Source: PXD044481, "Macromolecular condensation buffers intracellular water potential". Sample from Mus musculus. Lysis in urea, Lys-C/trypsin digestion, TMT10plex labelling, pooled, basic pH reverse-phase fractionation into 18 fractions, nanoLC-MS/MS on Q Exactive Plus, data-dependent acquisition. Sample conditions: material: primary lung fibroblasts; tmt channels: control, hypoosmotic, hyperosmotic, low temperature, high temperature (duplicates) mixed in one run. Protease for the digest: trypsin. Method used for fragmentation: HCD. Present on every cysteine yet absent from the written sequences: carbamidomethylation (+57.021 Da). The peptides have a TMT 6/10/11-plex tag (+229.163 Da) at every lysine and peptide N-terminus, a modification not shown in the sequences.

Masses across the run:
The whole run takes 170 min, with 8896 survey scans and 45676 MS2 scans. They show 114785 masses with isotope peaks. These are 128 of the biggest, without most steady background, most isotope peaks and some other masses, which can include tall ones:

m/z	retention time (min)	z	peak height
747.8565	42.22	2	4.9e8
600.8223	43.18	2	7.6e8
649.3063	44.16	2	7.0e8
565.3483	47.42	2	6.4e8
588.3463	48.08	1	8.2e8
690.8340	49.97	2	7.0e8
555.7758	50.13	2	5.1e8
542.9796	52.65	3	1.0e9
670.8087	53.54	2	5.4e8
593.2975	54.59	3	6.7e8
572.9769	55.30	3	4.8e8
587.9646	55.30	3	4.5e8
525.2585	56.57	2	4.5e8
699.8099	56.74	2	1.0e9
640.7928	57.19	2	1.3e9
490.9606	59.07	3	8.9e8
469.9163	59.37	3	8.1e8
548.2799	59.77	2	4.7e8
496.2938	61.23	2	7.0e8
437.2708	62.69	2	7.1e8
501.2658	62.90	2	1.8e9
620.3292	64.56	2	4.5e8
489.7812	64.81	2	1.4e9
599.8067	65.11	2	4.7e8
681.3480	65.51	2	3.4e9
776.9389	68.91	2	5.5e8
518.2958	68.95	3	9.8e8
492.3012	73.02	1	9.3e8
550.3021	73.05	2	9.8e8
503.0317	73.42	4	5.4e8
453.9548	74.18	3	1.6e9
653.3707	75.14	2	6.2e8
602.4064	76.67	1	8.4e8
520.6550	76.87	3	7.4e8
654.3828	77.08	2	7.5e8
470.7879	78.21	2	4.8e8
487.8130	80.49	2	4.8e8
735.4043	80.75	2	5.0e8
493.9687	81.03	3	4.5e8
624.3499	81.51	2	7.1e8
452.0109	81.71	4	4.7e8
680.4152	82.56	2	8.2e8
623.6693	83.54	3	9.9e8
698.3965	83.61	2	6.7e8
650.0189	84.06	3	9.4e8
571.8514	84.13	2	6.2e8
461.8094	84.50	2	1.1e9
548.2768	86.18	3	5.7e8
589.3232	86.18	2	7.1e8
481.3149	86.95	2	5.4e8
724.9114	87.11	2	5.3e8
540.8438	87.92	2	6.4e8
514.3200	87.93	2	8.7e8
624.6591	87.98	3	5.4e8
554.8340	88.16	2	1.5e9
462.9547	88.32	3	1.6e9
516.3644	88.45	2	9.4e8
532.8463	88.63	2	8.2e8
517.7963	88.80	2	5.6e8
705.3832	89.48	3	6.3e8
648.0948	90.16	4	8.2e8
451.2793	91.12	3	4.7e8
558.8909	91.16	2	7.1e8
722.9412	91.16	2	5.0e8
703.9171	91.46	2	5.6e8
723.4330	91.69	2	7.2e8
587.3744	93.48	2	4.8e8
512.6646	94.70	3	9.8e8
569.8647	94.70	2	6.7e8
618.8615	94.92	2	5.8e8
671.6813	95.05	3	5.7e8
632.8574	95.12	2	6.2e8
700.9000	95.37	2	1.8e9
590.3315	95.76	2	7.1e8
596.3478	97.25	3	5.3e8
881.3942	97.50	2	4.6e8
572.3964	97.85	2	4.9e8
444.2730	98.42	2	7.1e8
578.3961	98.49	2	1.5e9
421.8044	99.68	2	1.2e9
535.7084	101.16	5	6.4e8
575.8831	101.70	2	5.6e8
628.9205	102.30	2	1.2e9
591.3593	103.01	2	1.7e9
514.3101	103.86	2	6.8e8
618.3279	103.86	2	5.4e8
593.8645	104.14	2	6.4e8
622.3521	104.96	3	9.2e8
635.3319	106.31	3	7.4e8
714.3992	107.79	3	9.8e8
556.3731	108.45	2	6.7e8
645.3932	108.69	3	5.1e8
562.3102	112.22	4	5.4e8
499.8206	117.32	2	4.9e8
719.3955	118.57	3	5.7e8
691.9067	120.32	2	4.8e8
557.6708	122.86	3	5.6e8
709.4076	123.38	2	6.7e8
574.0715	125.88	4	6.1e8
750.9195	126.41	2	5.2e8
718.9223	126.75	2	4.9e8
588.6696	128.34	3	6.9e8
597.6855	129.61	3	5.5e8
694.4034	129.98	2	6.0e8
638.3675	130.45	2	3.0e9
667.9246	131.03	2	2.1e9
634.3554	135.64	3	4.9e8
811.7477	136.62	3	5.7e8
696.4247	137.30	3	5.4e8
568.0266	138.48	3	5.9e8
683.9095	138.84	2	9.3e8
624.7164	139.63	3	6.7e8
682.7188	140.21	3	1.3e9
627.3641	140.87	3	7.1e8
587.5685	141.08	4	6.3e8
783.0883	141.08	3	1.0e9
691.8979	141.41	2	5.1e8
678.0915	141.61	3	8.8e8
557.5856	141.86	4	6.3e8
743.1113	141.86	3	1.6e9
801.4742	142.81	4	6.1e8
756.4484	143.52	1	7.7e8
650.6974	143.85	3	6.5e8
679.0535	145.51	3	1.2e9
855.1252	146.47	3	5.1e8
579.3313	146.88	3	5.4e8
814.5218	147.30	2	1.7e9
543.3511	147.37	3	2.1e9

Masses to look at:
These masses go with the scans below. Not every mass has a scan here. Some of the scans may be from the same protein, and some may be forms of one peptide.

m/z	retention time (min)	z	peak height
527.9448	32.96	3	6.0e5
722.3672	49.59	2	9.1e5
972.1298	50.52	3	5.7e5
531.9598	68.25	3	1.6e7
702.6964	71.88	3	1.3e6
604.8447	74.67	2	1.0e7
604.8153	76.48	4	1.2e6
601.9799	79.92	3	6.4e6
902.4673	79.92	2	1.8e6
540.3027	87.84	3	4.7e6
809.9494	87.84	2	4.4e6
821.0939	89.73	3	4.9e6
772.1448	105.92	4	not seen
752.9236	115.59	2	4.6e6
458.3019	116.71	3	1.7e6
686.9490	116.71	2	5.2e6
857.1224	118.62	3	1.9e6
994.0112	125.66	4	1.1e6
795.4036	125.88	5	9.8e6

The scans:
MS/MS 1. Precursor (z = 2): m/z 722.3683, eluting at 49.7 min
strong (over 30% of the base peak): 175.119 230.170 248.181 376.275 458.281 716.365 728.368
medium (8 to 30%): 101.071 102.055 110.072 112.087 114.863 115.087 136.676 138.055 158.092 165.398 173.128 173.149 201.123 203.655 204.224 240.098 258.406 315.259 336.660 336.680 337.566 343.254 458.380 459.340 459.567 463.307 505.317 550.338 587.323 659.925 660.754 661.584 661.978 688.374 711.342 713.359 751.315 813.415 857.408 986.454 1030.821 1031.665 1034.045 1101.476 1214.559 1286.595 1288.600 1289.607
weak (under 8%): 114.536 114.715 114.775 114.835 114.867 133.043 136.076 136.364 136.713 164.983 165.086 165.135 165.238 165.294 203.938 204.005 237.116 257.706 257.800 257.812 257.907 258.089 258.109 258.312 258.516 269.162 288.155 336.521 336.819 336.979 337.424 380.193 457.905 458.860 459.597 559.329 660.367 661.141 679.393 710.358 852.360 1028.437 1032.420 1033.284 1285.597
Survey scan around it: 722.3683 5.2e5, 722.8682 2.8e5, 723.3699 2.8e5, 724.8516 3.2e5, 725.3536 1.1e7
Best match: LDEEPPGQSSR, very strong
Peak assignments: {"101.071": "Q immonium", "102.055": "E immonium", "112.087": "R-NH3 immonium", "158.092": "y1-NH3", "175.119": "y1", "230.170": "tag ion", "315.259": "a1", "343.254": "b1", "380.193": "internal-PPGQ", "458.281": "b2", "559.329": "a3", "587.323": "b3", "688.374": "a4", "710.358": "y7-H2O", "711.342": "y7-NH3", "713.359": "p-H2O++", "716.365": "b4", "728.368": "y7", "813.415": "b5", "857.408": "y8", "986.454": "y9", "1101.476": "y10"}

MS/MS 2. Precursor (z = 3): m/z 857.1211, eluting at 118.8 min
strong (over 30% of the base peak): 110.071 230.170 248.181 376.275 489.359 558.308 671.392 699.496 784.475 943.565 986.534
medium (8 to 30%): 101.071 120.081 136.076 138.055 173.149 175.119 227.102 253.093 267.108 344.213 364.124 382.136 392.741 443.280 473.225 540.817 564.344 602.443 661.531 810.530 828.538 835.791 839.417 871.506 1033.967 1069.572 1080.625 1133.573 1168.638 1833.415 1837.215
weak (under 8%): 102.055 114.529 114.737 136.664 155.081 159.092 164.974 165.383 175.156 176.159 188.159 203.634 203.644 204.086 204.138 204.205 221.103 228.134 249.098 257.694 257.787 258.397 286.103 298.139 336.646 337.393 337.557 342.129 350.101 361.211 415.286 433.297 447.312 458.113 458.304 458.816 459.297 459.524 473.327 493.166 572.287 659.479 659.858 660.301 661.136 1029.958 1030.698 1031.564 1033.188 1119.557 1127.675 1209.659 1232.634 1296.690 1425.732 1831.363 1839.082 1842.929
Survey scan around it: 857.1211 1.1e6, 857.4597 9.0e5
Best match: NVDLLSDM(+15.99)VQEHDEPILK, very strong
Peak assignments: {"101.071": "Q immonium", "102.055": "E immonium", "110.071": "H immonium", "227.102": "internal-EP", "228.134": "internal-VQ", "230.170": "tag ion", "249.098": "internal-EH-H2O", "253.093": "internal-HD", "267.108": "internal-EH", "342.129": "internal-DEP", "344.213": "b1", "350.101": "internal-SDM(+15.99)", "364.124": "internal-EHD-H2O", "376.275": "y1", "382.136": "internal-EHD", "415.286": "a2", "443.280": "b2", "489.359": "y2", "540.817": "y7++", "558.308": "b3", "602.443": "y3", "671.392": "b4", "699.496": "y4", "784.475": "b5", "810.530": "y5-H2O", "828.538": "y5", "835.791": "p-CH4SO+++", "871.506": "b6", "943.565": "y6", "986.534": "b7", "1069.572": "b8-CH4SO", "1080.625": "y7", "1133.573": "b8", "1168.638": "b9-CH4SO", "1209.659": "y8", "1232.634": "b9", "1296.690": "b10-CH4SO", "1425.732": "b11-CH4SO"}

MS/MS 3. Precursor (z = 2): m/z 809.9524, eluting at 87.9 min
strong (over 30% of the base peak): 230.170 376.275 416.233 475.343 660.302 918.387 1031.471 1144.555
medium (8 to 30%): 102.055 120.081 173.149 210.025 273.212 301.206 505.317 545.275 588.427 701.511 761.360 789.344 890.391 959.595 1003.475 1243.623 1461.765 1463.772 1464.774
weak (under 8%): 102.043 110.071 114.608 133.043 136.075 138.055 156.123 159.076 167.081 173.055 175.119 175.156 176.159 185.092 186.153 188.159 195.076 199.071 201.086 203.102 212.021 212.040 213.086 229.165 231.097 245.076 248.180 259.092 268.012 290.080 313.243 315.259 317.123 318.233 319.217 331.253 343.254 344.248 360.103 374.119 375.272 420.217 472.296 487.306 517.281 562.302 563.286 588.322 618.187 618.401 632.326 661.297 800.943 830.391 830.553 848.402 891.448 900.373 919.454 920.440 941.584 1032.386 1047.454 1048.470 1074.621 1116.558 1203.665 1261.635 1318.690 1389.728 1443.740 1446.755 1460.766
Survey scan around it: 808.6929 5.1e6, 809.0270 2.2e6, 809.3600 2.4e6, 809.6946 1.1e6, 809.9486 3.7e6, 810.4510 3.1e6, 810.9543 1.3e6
Best match: ADEDEEIIVK, very strong
Peak assignments: {"102.055": "E immonium", "230.170": "tag ion", "231.097": "internal-EE-CO", "245.076": "internal-DE", "259.092": "internal-EE", "273.212": "a1", "301.206": "b1", "360.103": "internal-DED", "374.119": "internal-EDE", "376.275": "y1", "416.233": "b2", "475.343": "y2", "517.281": "a3", "545.275": "b3", "588.427": "y3", "660.302": "b4", "701.511": "y4", "789.344": "b5", "800.943": "p-H2O++", "830.553": "y5", "890.391": "a6", "900.373": "b6-H2O", "918.387": "b6", "941.584": "y6-H2O", "959.595": "y6", "1003.475": "a7", "1031.471": "b7", "1074.621": "y7", "1116.558": "a8", "1144.555": "b8", "1203.665": "y8", "1243.623": "b9", "1318.690": "y9"}

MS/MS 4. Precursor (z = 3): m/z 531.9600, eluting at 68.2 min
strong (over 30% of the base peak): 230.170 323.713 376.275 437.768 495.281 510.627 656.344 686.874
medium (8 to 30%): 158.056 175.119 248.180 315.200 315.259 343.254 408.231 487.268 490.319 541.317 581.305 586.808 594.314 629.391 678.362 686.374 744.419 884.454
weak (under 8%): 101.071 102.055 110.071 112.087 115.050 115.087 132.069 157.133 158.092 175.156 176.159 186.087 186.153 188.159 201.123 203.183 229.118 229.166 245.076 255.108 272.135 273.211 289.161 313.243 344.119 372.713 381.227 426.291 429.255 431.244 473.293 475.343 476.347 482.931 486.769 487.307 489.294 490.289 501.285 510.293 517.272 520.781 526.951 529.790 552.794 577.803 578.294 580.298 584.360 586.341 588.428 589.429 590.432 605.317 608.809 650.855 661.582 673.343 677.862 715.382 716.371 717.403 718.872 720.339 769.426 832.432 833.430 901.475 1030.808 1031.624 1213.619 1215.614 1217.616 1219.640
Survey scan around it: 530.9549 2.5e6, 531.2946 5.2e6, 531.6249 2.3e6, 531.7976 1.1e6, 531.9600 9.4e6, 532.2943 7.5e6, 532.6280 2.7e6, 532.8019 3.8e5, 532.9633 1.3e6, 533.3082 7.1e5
Best match: LM(+15.99)DDLDRNK, very strong
Peak assignments: {"112.087": "R-NH3 immonium", "230.170": "tag ion", "315.200": "y3-NH3++", "315.259": "a1", "323.713": "y3++", "343.254": "b1", "372.713": "y4-NH3++", "376.275": "y1", "381.227": "y4++", "426.291": "b2-CH4SO", "429.255": "y5-NH3++", "437.768": "y5++", "473.293": "y2-NH3", "486.769": "y6-NH3++", "490.289": "b2", "490.319": "y2", "495.281": "y6++", "510.627": "p-CH4SO+++", "541.317": "b3-CH4SO", "552.794": "y7++", "605.317": "b3", "629.391": "y3-NH3", "656.344": "b4-CH4SO", "720.339": "b4", "744.419": "y4-NH3", "769.426": "b5-CH4SO", "833.430": "b5", "884.454": "b6-CH4SO"}

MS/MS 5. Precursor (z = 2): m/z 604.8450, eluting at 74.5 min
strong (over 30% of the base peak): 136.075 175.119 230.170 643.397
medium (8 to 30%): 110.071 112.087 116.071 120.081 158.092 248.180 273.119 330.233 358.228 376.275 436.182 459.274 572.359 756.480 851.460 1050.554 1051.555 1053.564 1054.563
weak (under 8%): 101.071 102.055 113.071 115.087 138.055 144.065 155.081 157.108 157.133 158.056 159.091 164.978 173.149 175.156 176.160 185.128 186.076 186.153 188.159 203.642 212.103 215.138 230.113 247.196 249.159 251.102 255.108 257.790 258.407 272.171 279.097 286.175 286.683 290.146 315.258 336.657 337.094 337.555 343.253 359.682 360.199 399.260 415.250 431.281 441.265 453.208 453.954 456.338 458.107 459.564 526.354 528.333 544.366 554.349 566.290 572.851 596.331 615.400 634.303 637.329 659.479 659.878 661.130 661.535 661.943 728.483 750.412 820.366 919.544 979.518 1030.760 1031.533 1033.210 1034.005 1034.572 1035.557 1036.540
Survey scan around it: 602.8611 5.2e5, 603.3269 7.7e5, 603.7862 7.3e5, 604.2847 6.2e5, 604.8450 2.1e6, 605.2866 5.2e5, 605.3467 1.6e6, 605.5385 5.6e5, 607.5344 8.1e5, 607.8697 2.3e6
Best match: QTLAIYDR, very strong
Peak assignments: {"101.071": "Q immonium", "112.087": "R-NH3 immonium", "136.075": "Y immonium", "157.108": "y1-H2O", "157.133": "internal-LA-CO", "158.092": "y1-NH3", "175.119": "y1", "185.128": "internal-LA", "215.138": "internal-TL", "230.170": "tag ion", "251.102": "internal-YD-CO", "273.119": "y2-NH3", "279.097": "internal-YD", "286.175": "internal-TLA", "290.146": "y2", "330.233": "a1", "358.228": "b1", "399.260": "internal-TLAI", "431.281": "a2", "436.182": "y3-NH3", "441.265": "b2-H2O", "453.208": "y3", "459.274": "b2", "544.366": "a3", "554.349": "b3-H2O", "566.290": "y4", "572.359": "b3", "596.331": "p-NH3++", "615.400": "a4", "637.329": "y5", "643.397": "b4", "728.483": "a5", "750.412": "y6", "756.480": "b5", "851.460": "y7", "919.544": "b6", "1034.572": "b7"}

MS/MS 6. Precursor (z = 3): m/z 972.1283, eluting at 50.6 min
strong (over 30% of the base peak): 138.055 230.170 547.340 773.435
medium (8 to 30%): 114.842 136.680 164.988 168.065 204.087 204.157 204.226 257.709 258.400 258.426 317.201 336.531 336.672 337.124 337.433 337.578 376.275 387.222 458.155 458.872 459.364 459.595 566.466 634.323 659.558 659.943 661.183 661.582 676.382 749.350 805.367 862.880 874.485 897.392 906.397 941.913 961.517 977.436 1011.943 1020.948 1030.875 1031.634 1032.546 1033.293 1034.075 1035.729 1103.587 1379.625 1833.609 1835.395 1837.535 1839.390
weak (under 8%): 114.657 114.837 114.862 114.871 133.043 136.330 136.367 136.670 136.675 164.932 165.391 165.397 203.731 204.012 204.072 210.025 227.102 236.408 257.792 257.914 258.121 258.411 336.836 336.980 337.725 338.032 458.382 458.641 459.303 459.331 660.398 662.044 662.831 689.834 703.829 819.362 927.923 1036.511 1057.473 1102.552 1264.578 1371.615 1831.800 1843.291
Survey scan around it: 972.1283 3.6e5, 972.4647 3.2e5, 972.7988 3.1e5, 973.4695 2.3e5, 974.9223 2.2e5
Best match: SSTEDRTEEAAACSSAASTPEGNK, very strong
Peak assignments: {"133.043": "C(cam) immonium", "230.170": "tag ion", "317.201": "b1", "376.275": "y1", "387.222": "y5++", "547.340": "y3", "634.323": "b4", "676.382": "y4", "703.829": "b11++", "749.350": "b5", "773.435": "y5", "819.362": "b13++", "862.880": "b14++", "874.485": "y6", "897.392": "b15-H2O++", "906.397": "b15++", "941.913": "b16++", "961.517": "y7", "977.436": "b17++", "1011.943": "b18-H2O++", "1020.948": "b18++", "1032.546": "y8", "1103.587": "y9", "1264.578": "b9"}

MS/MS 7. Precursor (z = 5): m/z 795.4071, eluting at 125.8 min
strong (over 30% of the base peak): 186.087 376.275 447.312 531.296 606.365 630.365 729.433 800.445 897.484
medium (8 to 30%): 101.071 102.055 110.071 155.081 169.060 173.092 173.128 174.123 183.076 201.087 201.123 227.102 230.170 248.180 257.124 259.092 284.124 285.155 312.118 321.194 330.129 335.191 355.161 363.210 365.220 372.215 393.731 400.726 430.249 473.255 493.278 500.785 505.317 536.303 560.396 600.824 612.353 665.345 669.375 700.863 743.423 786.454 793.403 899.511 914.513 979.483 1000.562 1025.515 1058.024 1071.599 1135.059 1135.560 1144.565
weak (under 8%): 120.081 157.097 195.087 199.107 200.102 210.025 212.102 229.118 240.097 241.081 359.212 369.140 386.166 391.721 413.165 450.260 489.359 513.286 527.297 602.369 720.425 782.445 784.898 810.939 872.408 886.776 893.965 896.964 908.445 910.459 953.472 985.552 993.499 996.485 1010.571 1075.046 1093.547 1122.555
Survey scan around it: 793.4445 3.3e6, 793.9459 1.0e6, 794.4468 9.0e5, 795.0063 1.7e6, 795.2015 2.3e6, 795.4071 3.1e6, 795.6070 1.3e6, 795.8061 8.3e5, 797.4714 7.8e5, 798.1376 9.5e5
Best match: EATVVGQAEEATVDRAEEATVGQAEEATVGHTEK as its M+2 isotope, strong
Peak assignments: {"101.071": "Q immonium", "102.055": "E immonium", "110.071": "H immonium", "155.081": "internal-AT-H2O", "157.097": "internal-VG", "173.092": "internal-AT", "173.128": "internal-TV-CO", "183.076": "internal-AE-H2O", "186.087": "internal-GQ", "195.087": "internal-GH", "200.102": "internal-QA", "201.087": "internal-AE", "201.123": "internal-TV", "230.170": "tag ion", "241.081": "internal-EE-H2O", "257.124": "internal-GQA", "259.092": "internal-EE", "285.155": "internal-VGQ", "312.118": "internal-AEE-H2O", "330.129": "internal-AEE", "359.212": "b1", "363.210": "y4-H2O++", "372.215": "y4++", "376.275": "y1", "386.166": "internal-GQAE", "391.721": "y5-H2O++", "400.726": "y5++", "430.249": "b2", "450.260": "y6++", "500.785": "y7++", "505.317": "y2", "513.286": "b3-H2O", "527.297": "y8-H2O++", "531.296": "b3", "536.303": "y8++", "600.824": "y9++", "602.369": "a4", "606.365": "y3", "612.353": "b4-H2O", "630.365": "b4", "665.345": "y10++", "700.863": "y11++", "729.433": "b5", "743.423": "y4", "786.454": "b6", "793.403": "y13++", "800.445": "y5", "897.484": "b7-NH3", "899.511": "y6", "914.513": "b7", "985.552": "b8", "993.499": "b17++", "1000.562": "y7", "1058.024": "b18++", "1071.599": "y8", "1093.547": "b19++", "1122.555": "b31+++", "1135.059": "b20-H2O++", "1135.560": "b20-NH3++"}

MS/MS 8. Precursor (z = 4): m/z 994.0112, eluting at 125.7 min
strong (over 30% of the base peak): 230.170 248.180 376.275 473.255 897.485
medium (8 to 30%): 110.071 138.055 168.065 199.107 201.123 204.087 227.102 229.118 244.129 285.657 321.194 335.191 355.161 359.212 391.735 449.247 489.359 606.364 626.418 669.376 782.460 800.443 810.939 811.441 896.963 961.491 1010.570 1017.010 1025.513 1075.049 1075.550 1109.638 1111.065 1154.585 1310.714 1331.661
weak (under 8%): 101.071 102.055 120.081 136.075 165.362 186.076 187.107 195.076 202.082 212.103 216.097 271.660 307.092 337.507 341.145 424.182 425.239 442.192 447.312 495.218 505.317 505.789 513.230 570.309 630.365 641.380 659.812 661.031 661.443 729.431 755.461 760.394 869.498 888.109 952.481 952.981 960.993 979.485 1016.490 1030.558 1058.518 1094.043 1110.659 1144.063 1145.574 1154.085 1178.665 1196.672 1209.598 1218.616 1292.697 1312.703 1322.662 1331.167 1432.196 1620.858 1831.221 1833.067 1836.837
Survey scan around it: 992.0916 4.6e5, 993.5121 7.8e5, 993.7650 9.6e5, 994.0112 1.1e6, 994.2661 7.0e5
Best match: EATVVGQAEEATVDRAEEATVGQAEEATVGHTEK as its M+2 isotope, weak
Peak assignments: {"101.071": "Q immonium", "102.055": "E immonium", "110.071": "H immonium", "230.170": "tag ion", "359.212": "b1", "376.275": "y1", "505.317": "y2", "606.364": "y3", "630.365": "b4", "729.431": "b5", "800.443": "y5", "897.485": "b7-NH3", "1144.063": "b20++"}

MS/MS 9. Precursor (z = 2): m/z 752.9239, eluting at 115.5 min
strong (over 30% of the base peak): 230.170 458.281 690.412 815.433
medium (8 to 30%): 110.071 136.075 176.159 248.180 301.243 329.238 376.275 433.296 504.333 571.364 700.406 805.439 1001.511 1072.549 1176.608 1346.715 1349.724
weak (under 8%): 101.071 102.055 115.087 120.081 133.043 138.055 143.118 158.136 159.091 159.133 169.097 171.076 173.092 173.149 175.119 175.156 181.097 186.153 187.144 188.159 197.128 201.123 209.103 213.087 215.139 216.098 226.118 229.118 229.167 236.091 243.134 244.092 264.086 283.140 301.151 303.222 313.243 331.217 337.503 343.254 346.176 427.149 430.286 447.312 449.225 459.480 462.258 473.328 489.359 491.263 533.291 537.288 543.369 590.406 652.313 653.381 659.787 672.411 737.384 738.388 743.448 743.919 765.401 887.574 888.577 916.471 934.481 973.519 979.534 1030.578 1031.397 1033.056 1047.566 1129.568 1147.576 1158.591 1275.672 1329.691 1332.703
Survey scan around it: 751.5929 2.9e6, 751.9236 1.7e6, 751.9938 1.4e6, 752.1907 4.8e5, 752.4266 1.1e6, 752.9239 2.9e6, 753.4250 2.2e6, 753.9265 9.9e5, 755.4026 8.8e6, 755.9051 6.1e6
Best match: VELEDWAGK, very strong
Peak assignments: {"102.055": "E immonium", "159.091": "W immonium", "215.139": "internal-EL-CO", "230.170": "tag ion", "243.134": "internal-EL", "301.243": "a1", "329.238": "b1", "376.275": "y1", "430.286": "a2", "433.296": "y2", "458.281": "b2", "504.333": "y3", "543.369": "a3", "571.364": "b3", "672.411": "a4", "690.412": "y4", "700.406": "b4", "743.919": "p-H2O++", "805.439": "y5", "815.433": "b5", "916.471": "y6-H2O", "934.481": "y6", "973.519": "a6", "1001.511": "b6", "1047.566": "y7", "1072.549": "b7", "1129.568": "b8", "1158.591": "y8-H2O", "1176.608": "y8"}

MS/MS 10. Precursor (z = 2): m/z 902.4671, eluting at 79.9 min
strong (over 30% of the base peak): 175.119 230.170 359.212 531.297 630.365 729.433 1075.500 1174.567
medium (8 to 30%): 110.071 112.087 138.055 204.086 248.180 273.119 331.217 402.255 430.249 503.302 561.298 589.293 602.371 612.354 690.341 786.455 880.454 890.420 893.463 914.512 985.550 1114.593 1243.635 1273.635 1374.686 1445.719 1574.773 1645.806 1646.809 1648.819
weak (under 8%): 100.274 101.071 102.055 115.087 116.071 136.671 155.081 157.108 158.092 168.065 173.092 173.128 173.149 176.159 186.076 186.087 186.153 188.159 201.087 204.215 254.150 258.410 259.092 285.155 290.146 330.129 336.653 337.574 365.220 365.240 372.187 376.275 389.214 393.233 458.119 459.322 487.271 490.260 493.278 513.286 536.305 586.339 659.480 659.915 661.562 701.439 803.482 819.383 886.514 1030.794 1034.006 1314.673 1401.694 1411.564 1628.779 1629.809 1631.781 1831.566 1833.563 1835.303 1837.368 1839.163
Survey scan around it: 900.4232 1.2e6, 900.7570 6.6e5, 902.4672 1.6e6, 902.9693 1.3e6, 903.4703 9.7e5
Best match: EATVVGQAEEATVDR, very strong
Peak assignments: {"101.071": "Q immonium", "102.055": "E immonium", "112.087": "R-NH3 immonium", "155.081": "internal-AT-H2O", "157.108": "y1-H2O", "158.092": "y1-NH3", "173.092": "internal-AT", "175.119": "y1", "186.087": "internal-GQ", "201.087": "internal-AE", "230.170": "tag ion", "259.092": "internal-EE", "273.119": "y2-NH3", "285.155": "internal-VGQ", "290.146": "y2", "330.129": "internal-AEE", "331.217": "a1", "359.212": "b1", "372.187": "y3-NH3", "389.214": "y3", "402.255": "a2", "430.249": "b2", "490.260": "y4", "503.302": "a3", "513.286": "b3-H2O", "531.297": "b3", "561.298": "y5", "602.371": "a4", "612.354": "b4-H2O", "630.365": "b4", "690.341": "y6", "701.439": "a5", "729.433": "b5", "786.455": "b6", "819.383": "y7", "886.514": "a7", "890.420": "y8", "893.463": "p-H2O++", "914.512": "b7", "985.550": "b8", "1075.500": "y10", "1114.593": "b9", "1174.567": "y11", "1243.635": "b10", "1273.635": "y12", "1314.673": "b11", "1374.686": "y13", "1445.719": "y14", "1629.809": "b14"}

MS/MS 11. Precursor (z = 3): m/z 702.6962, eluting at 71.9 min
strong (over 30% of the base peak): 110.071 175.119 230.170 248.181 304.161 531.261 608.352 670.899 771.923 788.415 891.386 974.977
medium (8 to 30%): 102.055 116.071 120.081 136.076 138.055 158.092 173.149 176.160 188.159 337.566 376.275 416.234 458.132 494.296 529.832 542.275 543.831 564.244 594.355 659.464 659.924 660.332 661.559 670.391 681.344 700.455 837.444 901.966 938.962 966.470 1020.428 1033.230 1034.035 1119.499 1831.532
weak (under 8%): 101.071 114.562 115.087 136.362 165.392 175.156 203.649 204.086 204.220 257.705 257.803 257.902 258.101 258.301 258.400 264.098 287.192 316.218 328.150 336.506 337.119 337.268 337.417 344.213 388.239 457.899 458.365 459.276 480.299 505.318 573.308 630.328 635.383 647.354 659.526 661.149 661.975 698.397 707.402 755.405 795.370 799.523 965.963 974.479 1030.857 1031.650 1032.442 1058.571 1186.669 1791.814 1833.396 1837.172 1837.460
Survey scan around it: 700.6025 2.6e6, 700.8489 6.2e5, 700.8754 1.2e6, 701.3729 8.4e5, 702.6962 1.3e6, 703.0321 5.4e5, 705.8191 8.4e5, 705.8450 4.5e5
Best match: GEDVKVEPTEMEER, very strong
Peak assignments: {"102.055": "E immonium", "158.092": "y1-NH3", "175.119": "y1", "230.170": "tag ion", "287.192": "b1", "304.161": "y2", "328.150": "internal-EPT", "388.239": "a2", "416.234": "b2", "494.296": "b5++", "531.261": "b3", "543.831": "b6++", "564.244": "y4", "608.352": "b7++", "630.328": "b4", "698.397": "b9-H2O++", "707.402": "b9++", "771.923": "b10++", "788.415": "y11++", "837.444": "b11++", "891.386": "y7", "901.966": "b12++", "1020.428": "y8", "1119.499": "y9"}

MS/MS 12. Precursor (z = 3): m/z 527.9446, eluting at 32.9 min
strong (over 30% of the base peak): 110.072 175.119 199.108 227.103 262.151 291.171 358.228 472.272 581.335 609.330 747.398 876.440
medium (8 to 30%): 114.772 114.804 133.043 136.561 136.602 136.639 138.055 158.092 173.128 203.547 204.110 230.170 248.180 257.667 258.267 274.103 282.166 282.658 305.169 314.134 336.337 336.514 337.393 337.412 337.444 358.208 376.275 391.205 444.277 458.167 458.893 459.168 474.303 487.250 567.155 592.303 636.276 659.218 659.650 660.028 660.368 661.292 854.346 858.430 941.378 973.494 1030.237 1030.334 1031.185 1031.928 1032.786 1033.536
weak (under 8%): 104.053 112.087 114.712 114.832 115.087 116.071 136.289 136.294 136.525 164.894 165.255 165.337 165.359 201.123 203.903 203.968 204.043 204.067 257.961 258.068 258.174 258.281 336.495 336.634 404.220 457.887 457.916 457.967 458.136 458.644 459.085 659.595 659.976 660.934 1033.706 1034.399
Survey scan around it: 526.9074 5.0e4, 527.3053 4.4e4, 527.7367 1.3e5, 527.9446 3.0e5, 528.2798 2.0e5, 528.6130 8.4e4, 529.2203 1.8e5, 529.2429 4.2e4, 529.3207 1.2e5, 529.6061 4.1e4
Best match: QNHPESGEVTVR, very strong
Peak assignments: {"110.072": "H immonium", "112.087": "R-NH3 immonium", "158.092": "y1-NH3", "173.128": "internal-VT-CO", "175.119": "y1", "199.108": "internal-PE-CO", "201.123": "internal-VT", "227.103": "internal-PE", "230.170": "tag ion", "274.103": "internal-ESG", "305.169": "b3++", "314.134": "internal-PES", "358.208": "y3-NH3", "358.228": "b1", "444.277": "a2", "472.272": "b2", "474.303": "y4", "487.250": "y9++", "581.335": "a3", "592.303": "b3-NH3", "609.330": "b3", "660.368": "y6", "747.398": "y7", "858.430": "y8-H2O", "876.440": "y8", "973.494": "y9"}

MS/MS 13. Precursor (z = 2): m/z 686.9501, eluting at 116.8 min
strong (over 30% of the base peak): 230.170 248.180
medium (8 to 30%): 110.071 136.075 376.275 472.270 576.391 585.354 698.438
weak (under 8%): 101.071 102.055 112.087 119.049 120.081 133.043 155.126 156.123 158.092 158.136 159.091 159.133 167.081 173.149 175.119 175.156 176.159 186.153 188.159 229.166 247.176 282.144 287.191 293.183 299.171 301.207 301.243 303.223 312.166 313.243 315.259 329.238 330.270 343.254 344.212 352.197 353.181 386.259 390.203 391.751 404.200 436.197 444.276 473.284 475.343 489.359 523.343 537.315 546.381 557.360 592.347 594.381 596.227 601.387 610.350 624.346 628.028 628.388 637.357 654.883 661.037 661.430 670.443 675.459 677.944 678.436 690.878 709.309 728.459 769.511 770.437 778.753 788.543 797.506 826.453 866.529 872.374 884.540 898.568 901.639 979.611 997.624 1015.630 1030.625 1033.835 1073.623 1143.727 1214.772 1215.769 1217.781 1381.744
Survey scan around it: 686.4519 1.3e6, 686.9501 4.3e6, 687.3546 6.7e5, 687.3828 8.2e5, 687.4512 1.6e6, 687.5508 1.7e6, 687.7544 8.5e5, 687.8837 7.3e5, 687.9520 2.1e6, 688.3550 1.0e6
Best match: GGQLLVSLK, very strong
Peak assignments: {"101.071": "Q immonium", "230.170": "tag ion", "287.191": "b1", "299.171": "internal-GQL", "344.212": "b2", "376.275": "y1", "386.259": "y5-NH3++", "444.276": "a3", "472.270": "b3", "489.359": "y2", "557.360": "a4", "576.391": "y3", "585.354": "b4", "670.443": "a5", "675.459": "y4", "677.944": "p-H2O++", "678.436": "p-NH3++", "698.438": "b5", "769.511": "a6", "788.543": "y5", "797.506": "b6", "866.529": "b7-H2O", "884.540": "b7", "979.611": "b8-H2O", "997.624": "b8"}

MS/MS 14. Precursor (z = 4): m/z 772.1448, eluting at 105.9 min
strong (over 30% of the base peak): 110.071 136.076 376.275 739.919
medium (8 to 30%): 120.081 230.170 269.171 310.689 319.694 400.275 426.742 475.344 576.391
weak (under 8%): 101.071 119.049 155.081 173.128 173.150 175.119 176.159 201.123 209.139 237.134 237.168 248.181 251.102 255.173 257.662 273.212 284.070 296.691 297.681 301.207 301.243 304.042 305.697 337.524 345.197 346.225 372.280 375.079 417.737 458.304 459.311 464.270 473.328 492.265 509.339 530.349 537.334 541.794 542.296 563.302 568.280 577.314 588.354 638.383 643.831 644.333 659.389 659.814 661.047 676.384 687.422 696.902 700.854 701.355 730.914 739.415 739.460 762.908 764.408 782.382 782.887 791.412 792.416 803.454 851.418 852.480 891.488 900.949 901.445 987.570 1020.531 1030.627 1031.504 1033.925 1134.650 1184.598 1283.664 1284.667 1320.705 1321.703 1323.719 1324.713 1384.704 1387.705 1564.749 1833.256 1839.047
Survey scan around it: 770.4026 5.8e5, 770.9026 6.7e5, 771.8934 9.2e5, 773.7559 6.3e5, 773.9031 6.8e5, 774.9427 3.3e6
Best match: AVHTVDFTADNYHVVSGADDYTVK as its M+3 isotope, moderate / AVHTVDFTADN(+0.98)YHVVSGADDYTVK as its M+2 isotope, very weak
The 1 Da shift has two readings: isotope or deamidation.
Peak assignments for the first candidate: {"110.071": "H immonium", "120.081": "F immonium", "136.076": "Y immonium", "173.128": "internal-TV-CO", "201.123": "internal-TV", "209.139": "internal-VH-CO", "230.170": "tag ion", "237.134": "internal-VH", "269.171": "b3++", "273.212": "a1", "301.207": "b1", "310.689": "b4-H2O++", "319.694": "b4++", "372.280": "a2", "376.275": "y1", "400.275": "b2", "417.737": "b6-H2O++", "426.742": "b6++", "475.344": "y2", "509.339": "a3", "537.334": "b3", "541.794": "b8-H2O++", "542.296": "b8-H2O++ isotope", "576.391": "y3", "577.314": "b9-H2O++", "638.383": "b4", "643.831": "b10++", "644.333": "b10++ isotope", "700.854": "b11++", "701.355": "b11++ isotope", "739.460": "y4", "782.382": "b12++", "782.887": "b12++ isotope", "852.480": "b6", "1184.598": "y9", "1283.664": "y10", "1284.667": "y10 isotope"}

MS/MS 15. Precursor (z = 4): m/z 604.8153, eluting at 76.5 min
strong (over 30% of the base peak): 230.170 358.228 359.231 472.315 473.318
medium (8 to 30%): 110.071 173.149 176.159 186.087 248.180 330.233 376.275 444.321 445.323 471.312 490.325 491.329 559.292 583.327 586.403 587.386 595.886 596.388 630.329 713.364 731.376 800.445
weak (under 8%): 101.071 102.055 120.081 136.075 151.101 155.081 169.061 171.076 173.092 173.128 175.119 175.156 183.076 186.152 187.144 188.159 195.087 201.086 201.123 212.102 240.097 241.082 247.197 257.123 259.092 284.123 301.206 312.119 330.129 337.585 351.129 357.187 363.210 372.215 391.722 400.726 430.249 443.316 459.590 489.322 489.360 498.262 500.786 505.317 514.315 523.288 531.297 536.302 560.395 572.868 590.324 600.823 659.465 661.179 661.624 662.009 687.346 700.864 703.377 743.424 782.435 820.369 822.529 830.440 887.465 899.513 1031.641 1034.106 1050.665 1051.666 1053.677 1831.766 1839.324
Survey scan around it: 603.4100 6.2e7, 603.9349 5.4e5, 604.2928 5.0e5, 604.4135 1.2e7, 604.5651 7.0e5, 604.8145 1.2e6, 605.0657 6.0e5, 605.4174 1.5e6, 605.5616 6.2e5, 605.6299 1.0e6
Best match: AEEATVGQAEEATVGHTEK as its M+1 isotope, very strong
Peak assignments: {"101.071": "Q immonium", "102.055": "E immonium", "110.071": "H immonium", "230.170": "tag ion", "257.123": "internal-GQA", "301.206": "b1", "312.119": "internal-EEA-H2O", "330.129": "internal-EEA", "363.210": "y4-H2O++", "372.215": "y4++", "376.275": "y1", "391.722": "y5-H2O++", "400.726": "y5++", "430.249": "b2", "500.786": "y7++", "505.317": "y2", "531.297": "a3", "536.302": "y8++", "559.292": "b3", "600.823": "y9++", "630.329": "b4", "700.864": "y11++", "703.377": "a5", "713.364": "b5-H2O", "731.376": "b5", "743.424": "y4", "782.435": "y5-H2O", "800.445": "y5", "830.440": "b6", "887.465": "b7", "899.513": "y6"}

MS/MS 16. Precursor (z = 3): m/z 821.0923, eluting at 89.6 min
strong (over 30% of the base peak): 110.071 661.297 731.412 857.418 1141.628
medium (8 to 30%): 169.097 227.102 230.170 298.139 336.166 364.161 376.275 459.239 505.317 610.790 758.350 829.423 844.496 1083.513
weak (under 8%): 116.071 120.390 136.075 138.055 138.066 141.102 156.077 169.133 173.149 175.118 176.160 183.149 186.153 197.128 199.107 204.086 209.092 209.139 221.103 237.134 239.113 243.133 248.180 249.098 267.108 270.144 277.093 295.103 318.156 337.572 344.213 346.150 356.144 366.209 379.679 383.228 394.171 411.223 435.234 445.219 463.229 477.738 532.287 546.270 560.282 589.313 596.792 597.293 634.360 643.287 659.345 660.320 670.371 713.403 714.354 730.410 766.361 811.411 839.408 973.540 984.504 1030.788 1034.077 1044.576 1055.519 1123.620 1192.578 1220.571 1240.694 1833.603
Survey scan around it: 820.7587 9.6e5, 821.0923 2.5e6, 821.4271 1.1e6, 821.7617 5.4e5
Best match: NDSDPVPEHVPAELPEEK as its M+1 isotope, very strong
Peak assignments: {"110.071": "H immonium", "141.102": "internal-PA-CO", "169.097": "internal-PA", "169.133": "internal-PV-CO", "197.128": "internal-PV", "199.107": "internal-PE-CO", "209.092": "internal-PE-H2O", "209.139": "internal-HV-CO", "227.102": "internal-PE", "230.170": "tag ion", "237.134": "internal-HV", "239.113": "internal-EH-CO", "243.133": "internal-EL", "249.098": "internal-EH-H2O", "267.108": "internal-EH", "298.139": "internal-PAE", "344.213": "b1", "346.150": "internal-PEH-H2O", "356.144": "internal-PEE", "364.161": "internal-PEH", "366.209": "y4++", "376.275": "y1", "411.223": "internal-PAEL", "459.239": "b2", "463.229": "internal-VPEH", "505.317": "y2", "546.270": "b3", "560.282": "internal-PVPEH", "610.790": "b9++", "634.360": "y3", "643.287": "b4-H2O", "659.345": "internal-PVPEHV", "660.320": "b10++", "661.297": "b4", "713.403": "y4-H2O", "731.412": "y4", "758.350": "b5", "829.423": "a6", "839.408": "b6-H2O", "844.496": "y5", "857.418": "b6", "973.540": "y6", "1044.576": "y7", "1055.519": "a8", "1083.513": "b8", "1123.620": "y8-H2O", "1141.628": "y8", "1192.578": "a9", "1220.571": "b9", "1240.694": "y9"}

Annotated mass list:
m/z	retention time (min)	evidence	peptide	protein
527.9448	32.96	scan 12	QNHPESGEVTVR	Ep300
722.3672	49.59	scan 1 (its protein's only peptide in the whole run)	LDEEPPGQSSR	Mast2 (rests on one peptide)
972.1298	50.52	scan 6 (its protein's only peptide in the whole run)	SSTEDRTEEAAACSSAASTPEGNK	Alg13 (rests on one peptide)
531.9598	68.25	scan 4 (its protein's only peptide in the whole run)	LM(+15.99)DDLDRNK	S100a6 (rests on one peptide)
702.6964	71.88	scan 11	GEDVKVEPTEMEER	Ep300
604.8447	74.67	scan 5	QTLAIYDR	Mrpl45
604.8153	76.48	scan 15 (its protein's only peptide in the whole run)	AEEATVGQAEEATVGHTEK as its M+1 isotope	Akap5 (rests on one peptide)
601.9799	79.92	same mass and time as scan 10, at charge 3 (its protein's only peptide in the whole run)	EATVVGQAEEATVDR	Akap5 (rests on one peptide)
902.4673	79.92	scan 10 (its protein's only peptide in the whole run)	EATVVGQAEEATVDR	Akap5 (rests on one peptide)
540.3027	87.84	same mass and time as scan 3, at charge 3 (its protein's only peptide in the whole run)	ADEDEEIIVK	Ccz1 (rests on one peptide)
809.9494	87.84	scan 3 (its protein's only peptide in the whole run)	ADEDEEIIVK	Ccz1 (rests on one peptide)
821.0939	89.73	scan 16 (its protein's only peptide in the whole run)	NDSDPVPEHVPAELPEEK as its M+1 isotope	Utp15 (rests on one peptide)
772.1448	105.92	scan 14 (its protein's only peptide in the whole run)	AVHTVDFTADNYHVVSGADDYTVK as its M+3 isotope (uncertain)	Utp15 (rests on one peptide)
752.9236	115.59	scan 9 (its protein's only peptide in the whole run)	VELEDWAGK	Fga (rests on one peptide)
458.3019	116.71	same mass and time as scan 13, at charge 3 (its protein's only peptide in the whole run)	GGQLLVSLK	Utp15 (rests on one peptide)
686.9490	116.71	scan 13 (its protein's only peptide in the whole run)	GGQLLVSLK	Utp15 (rests on one peptide)
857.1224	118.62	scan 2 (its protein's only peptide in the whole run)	NVDLLSDM(+15.99)VQEHDEPILK	Nap1l1 (rests on one peptide)
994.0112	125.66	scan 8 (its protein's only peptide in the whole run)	EATVVGQAEEATVDRAEEATVGQAEEATVGHTEK as its M+2 isotope (uncertain)	Akap5, if the peptide is right (rests on one peptide)
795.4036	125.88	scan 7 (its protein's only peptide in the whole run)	EATVVGQAEEATVDRAEEATVGQAEEATVGHTEK as its M+2 isotope	Akap5 (rests on one peptide)

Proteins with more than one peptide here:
- Scans 7, 10 and 15: 3 peptides of A-kinase anchor protein 5 (Akap5, D3YVF0). These scans cover residues 425-458 of its 745 residues. Scan 8 may belong here too.
- Scans 11 and 12: 2 peptides of Histone acetyltransferase p300 (Ep300, B2RWS6). These scans cover residues 1001-1014 and 1312-1323 of its 2412 residues.
- Scans 13, 14 and 16: 3 peptides of U3 small nucleolar RNA-associated protein 15 homolog (Utp15, Q8C7V3). These scans cover residues 124-147, 237-245 and 497-514 of its 528 residues.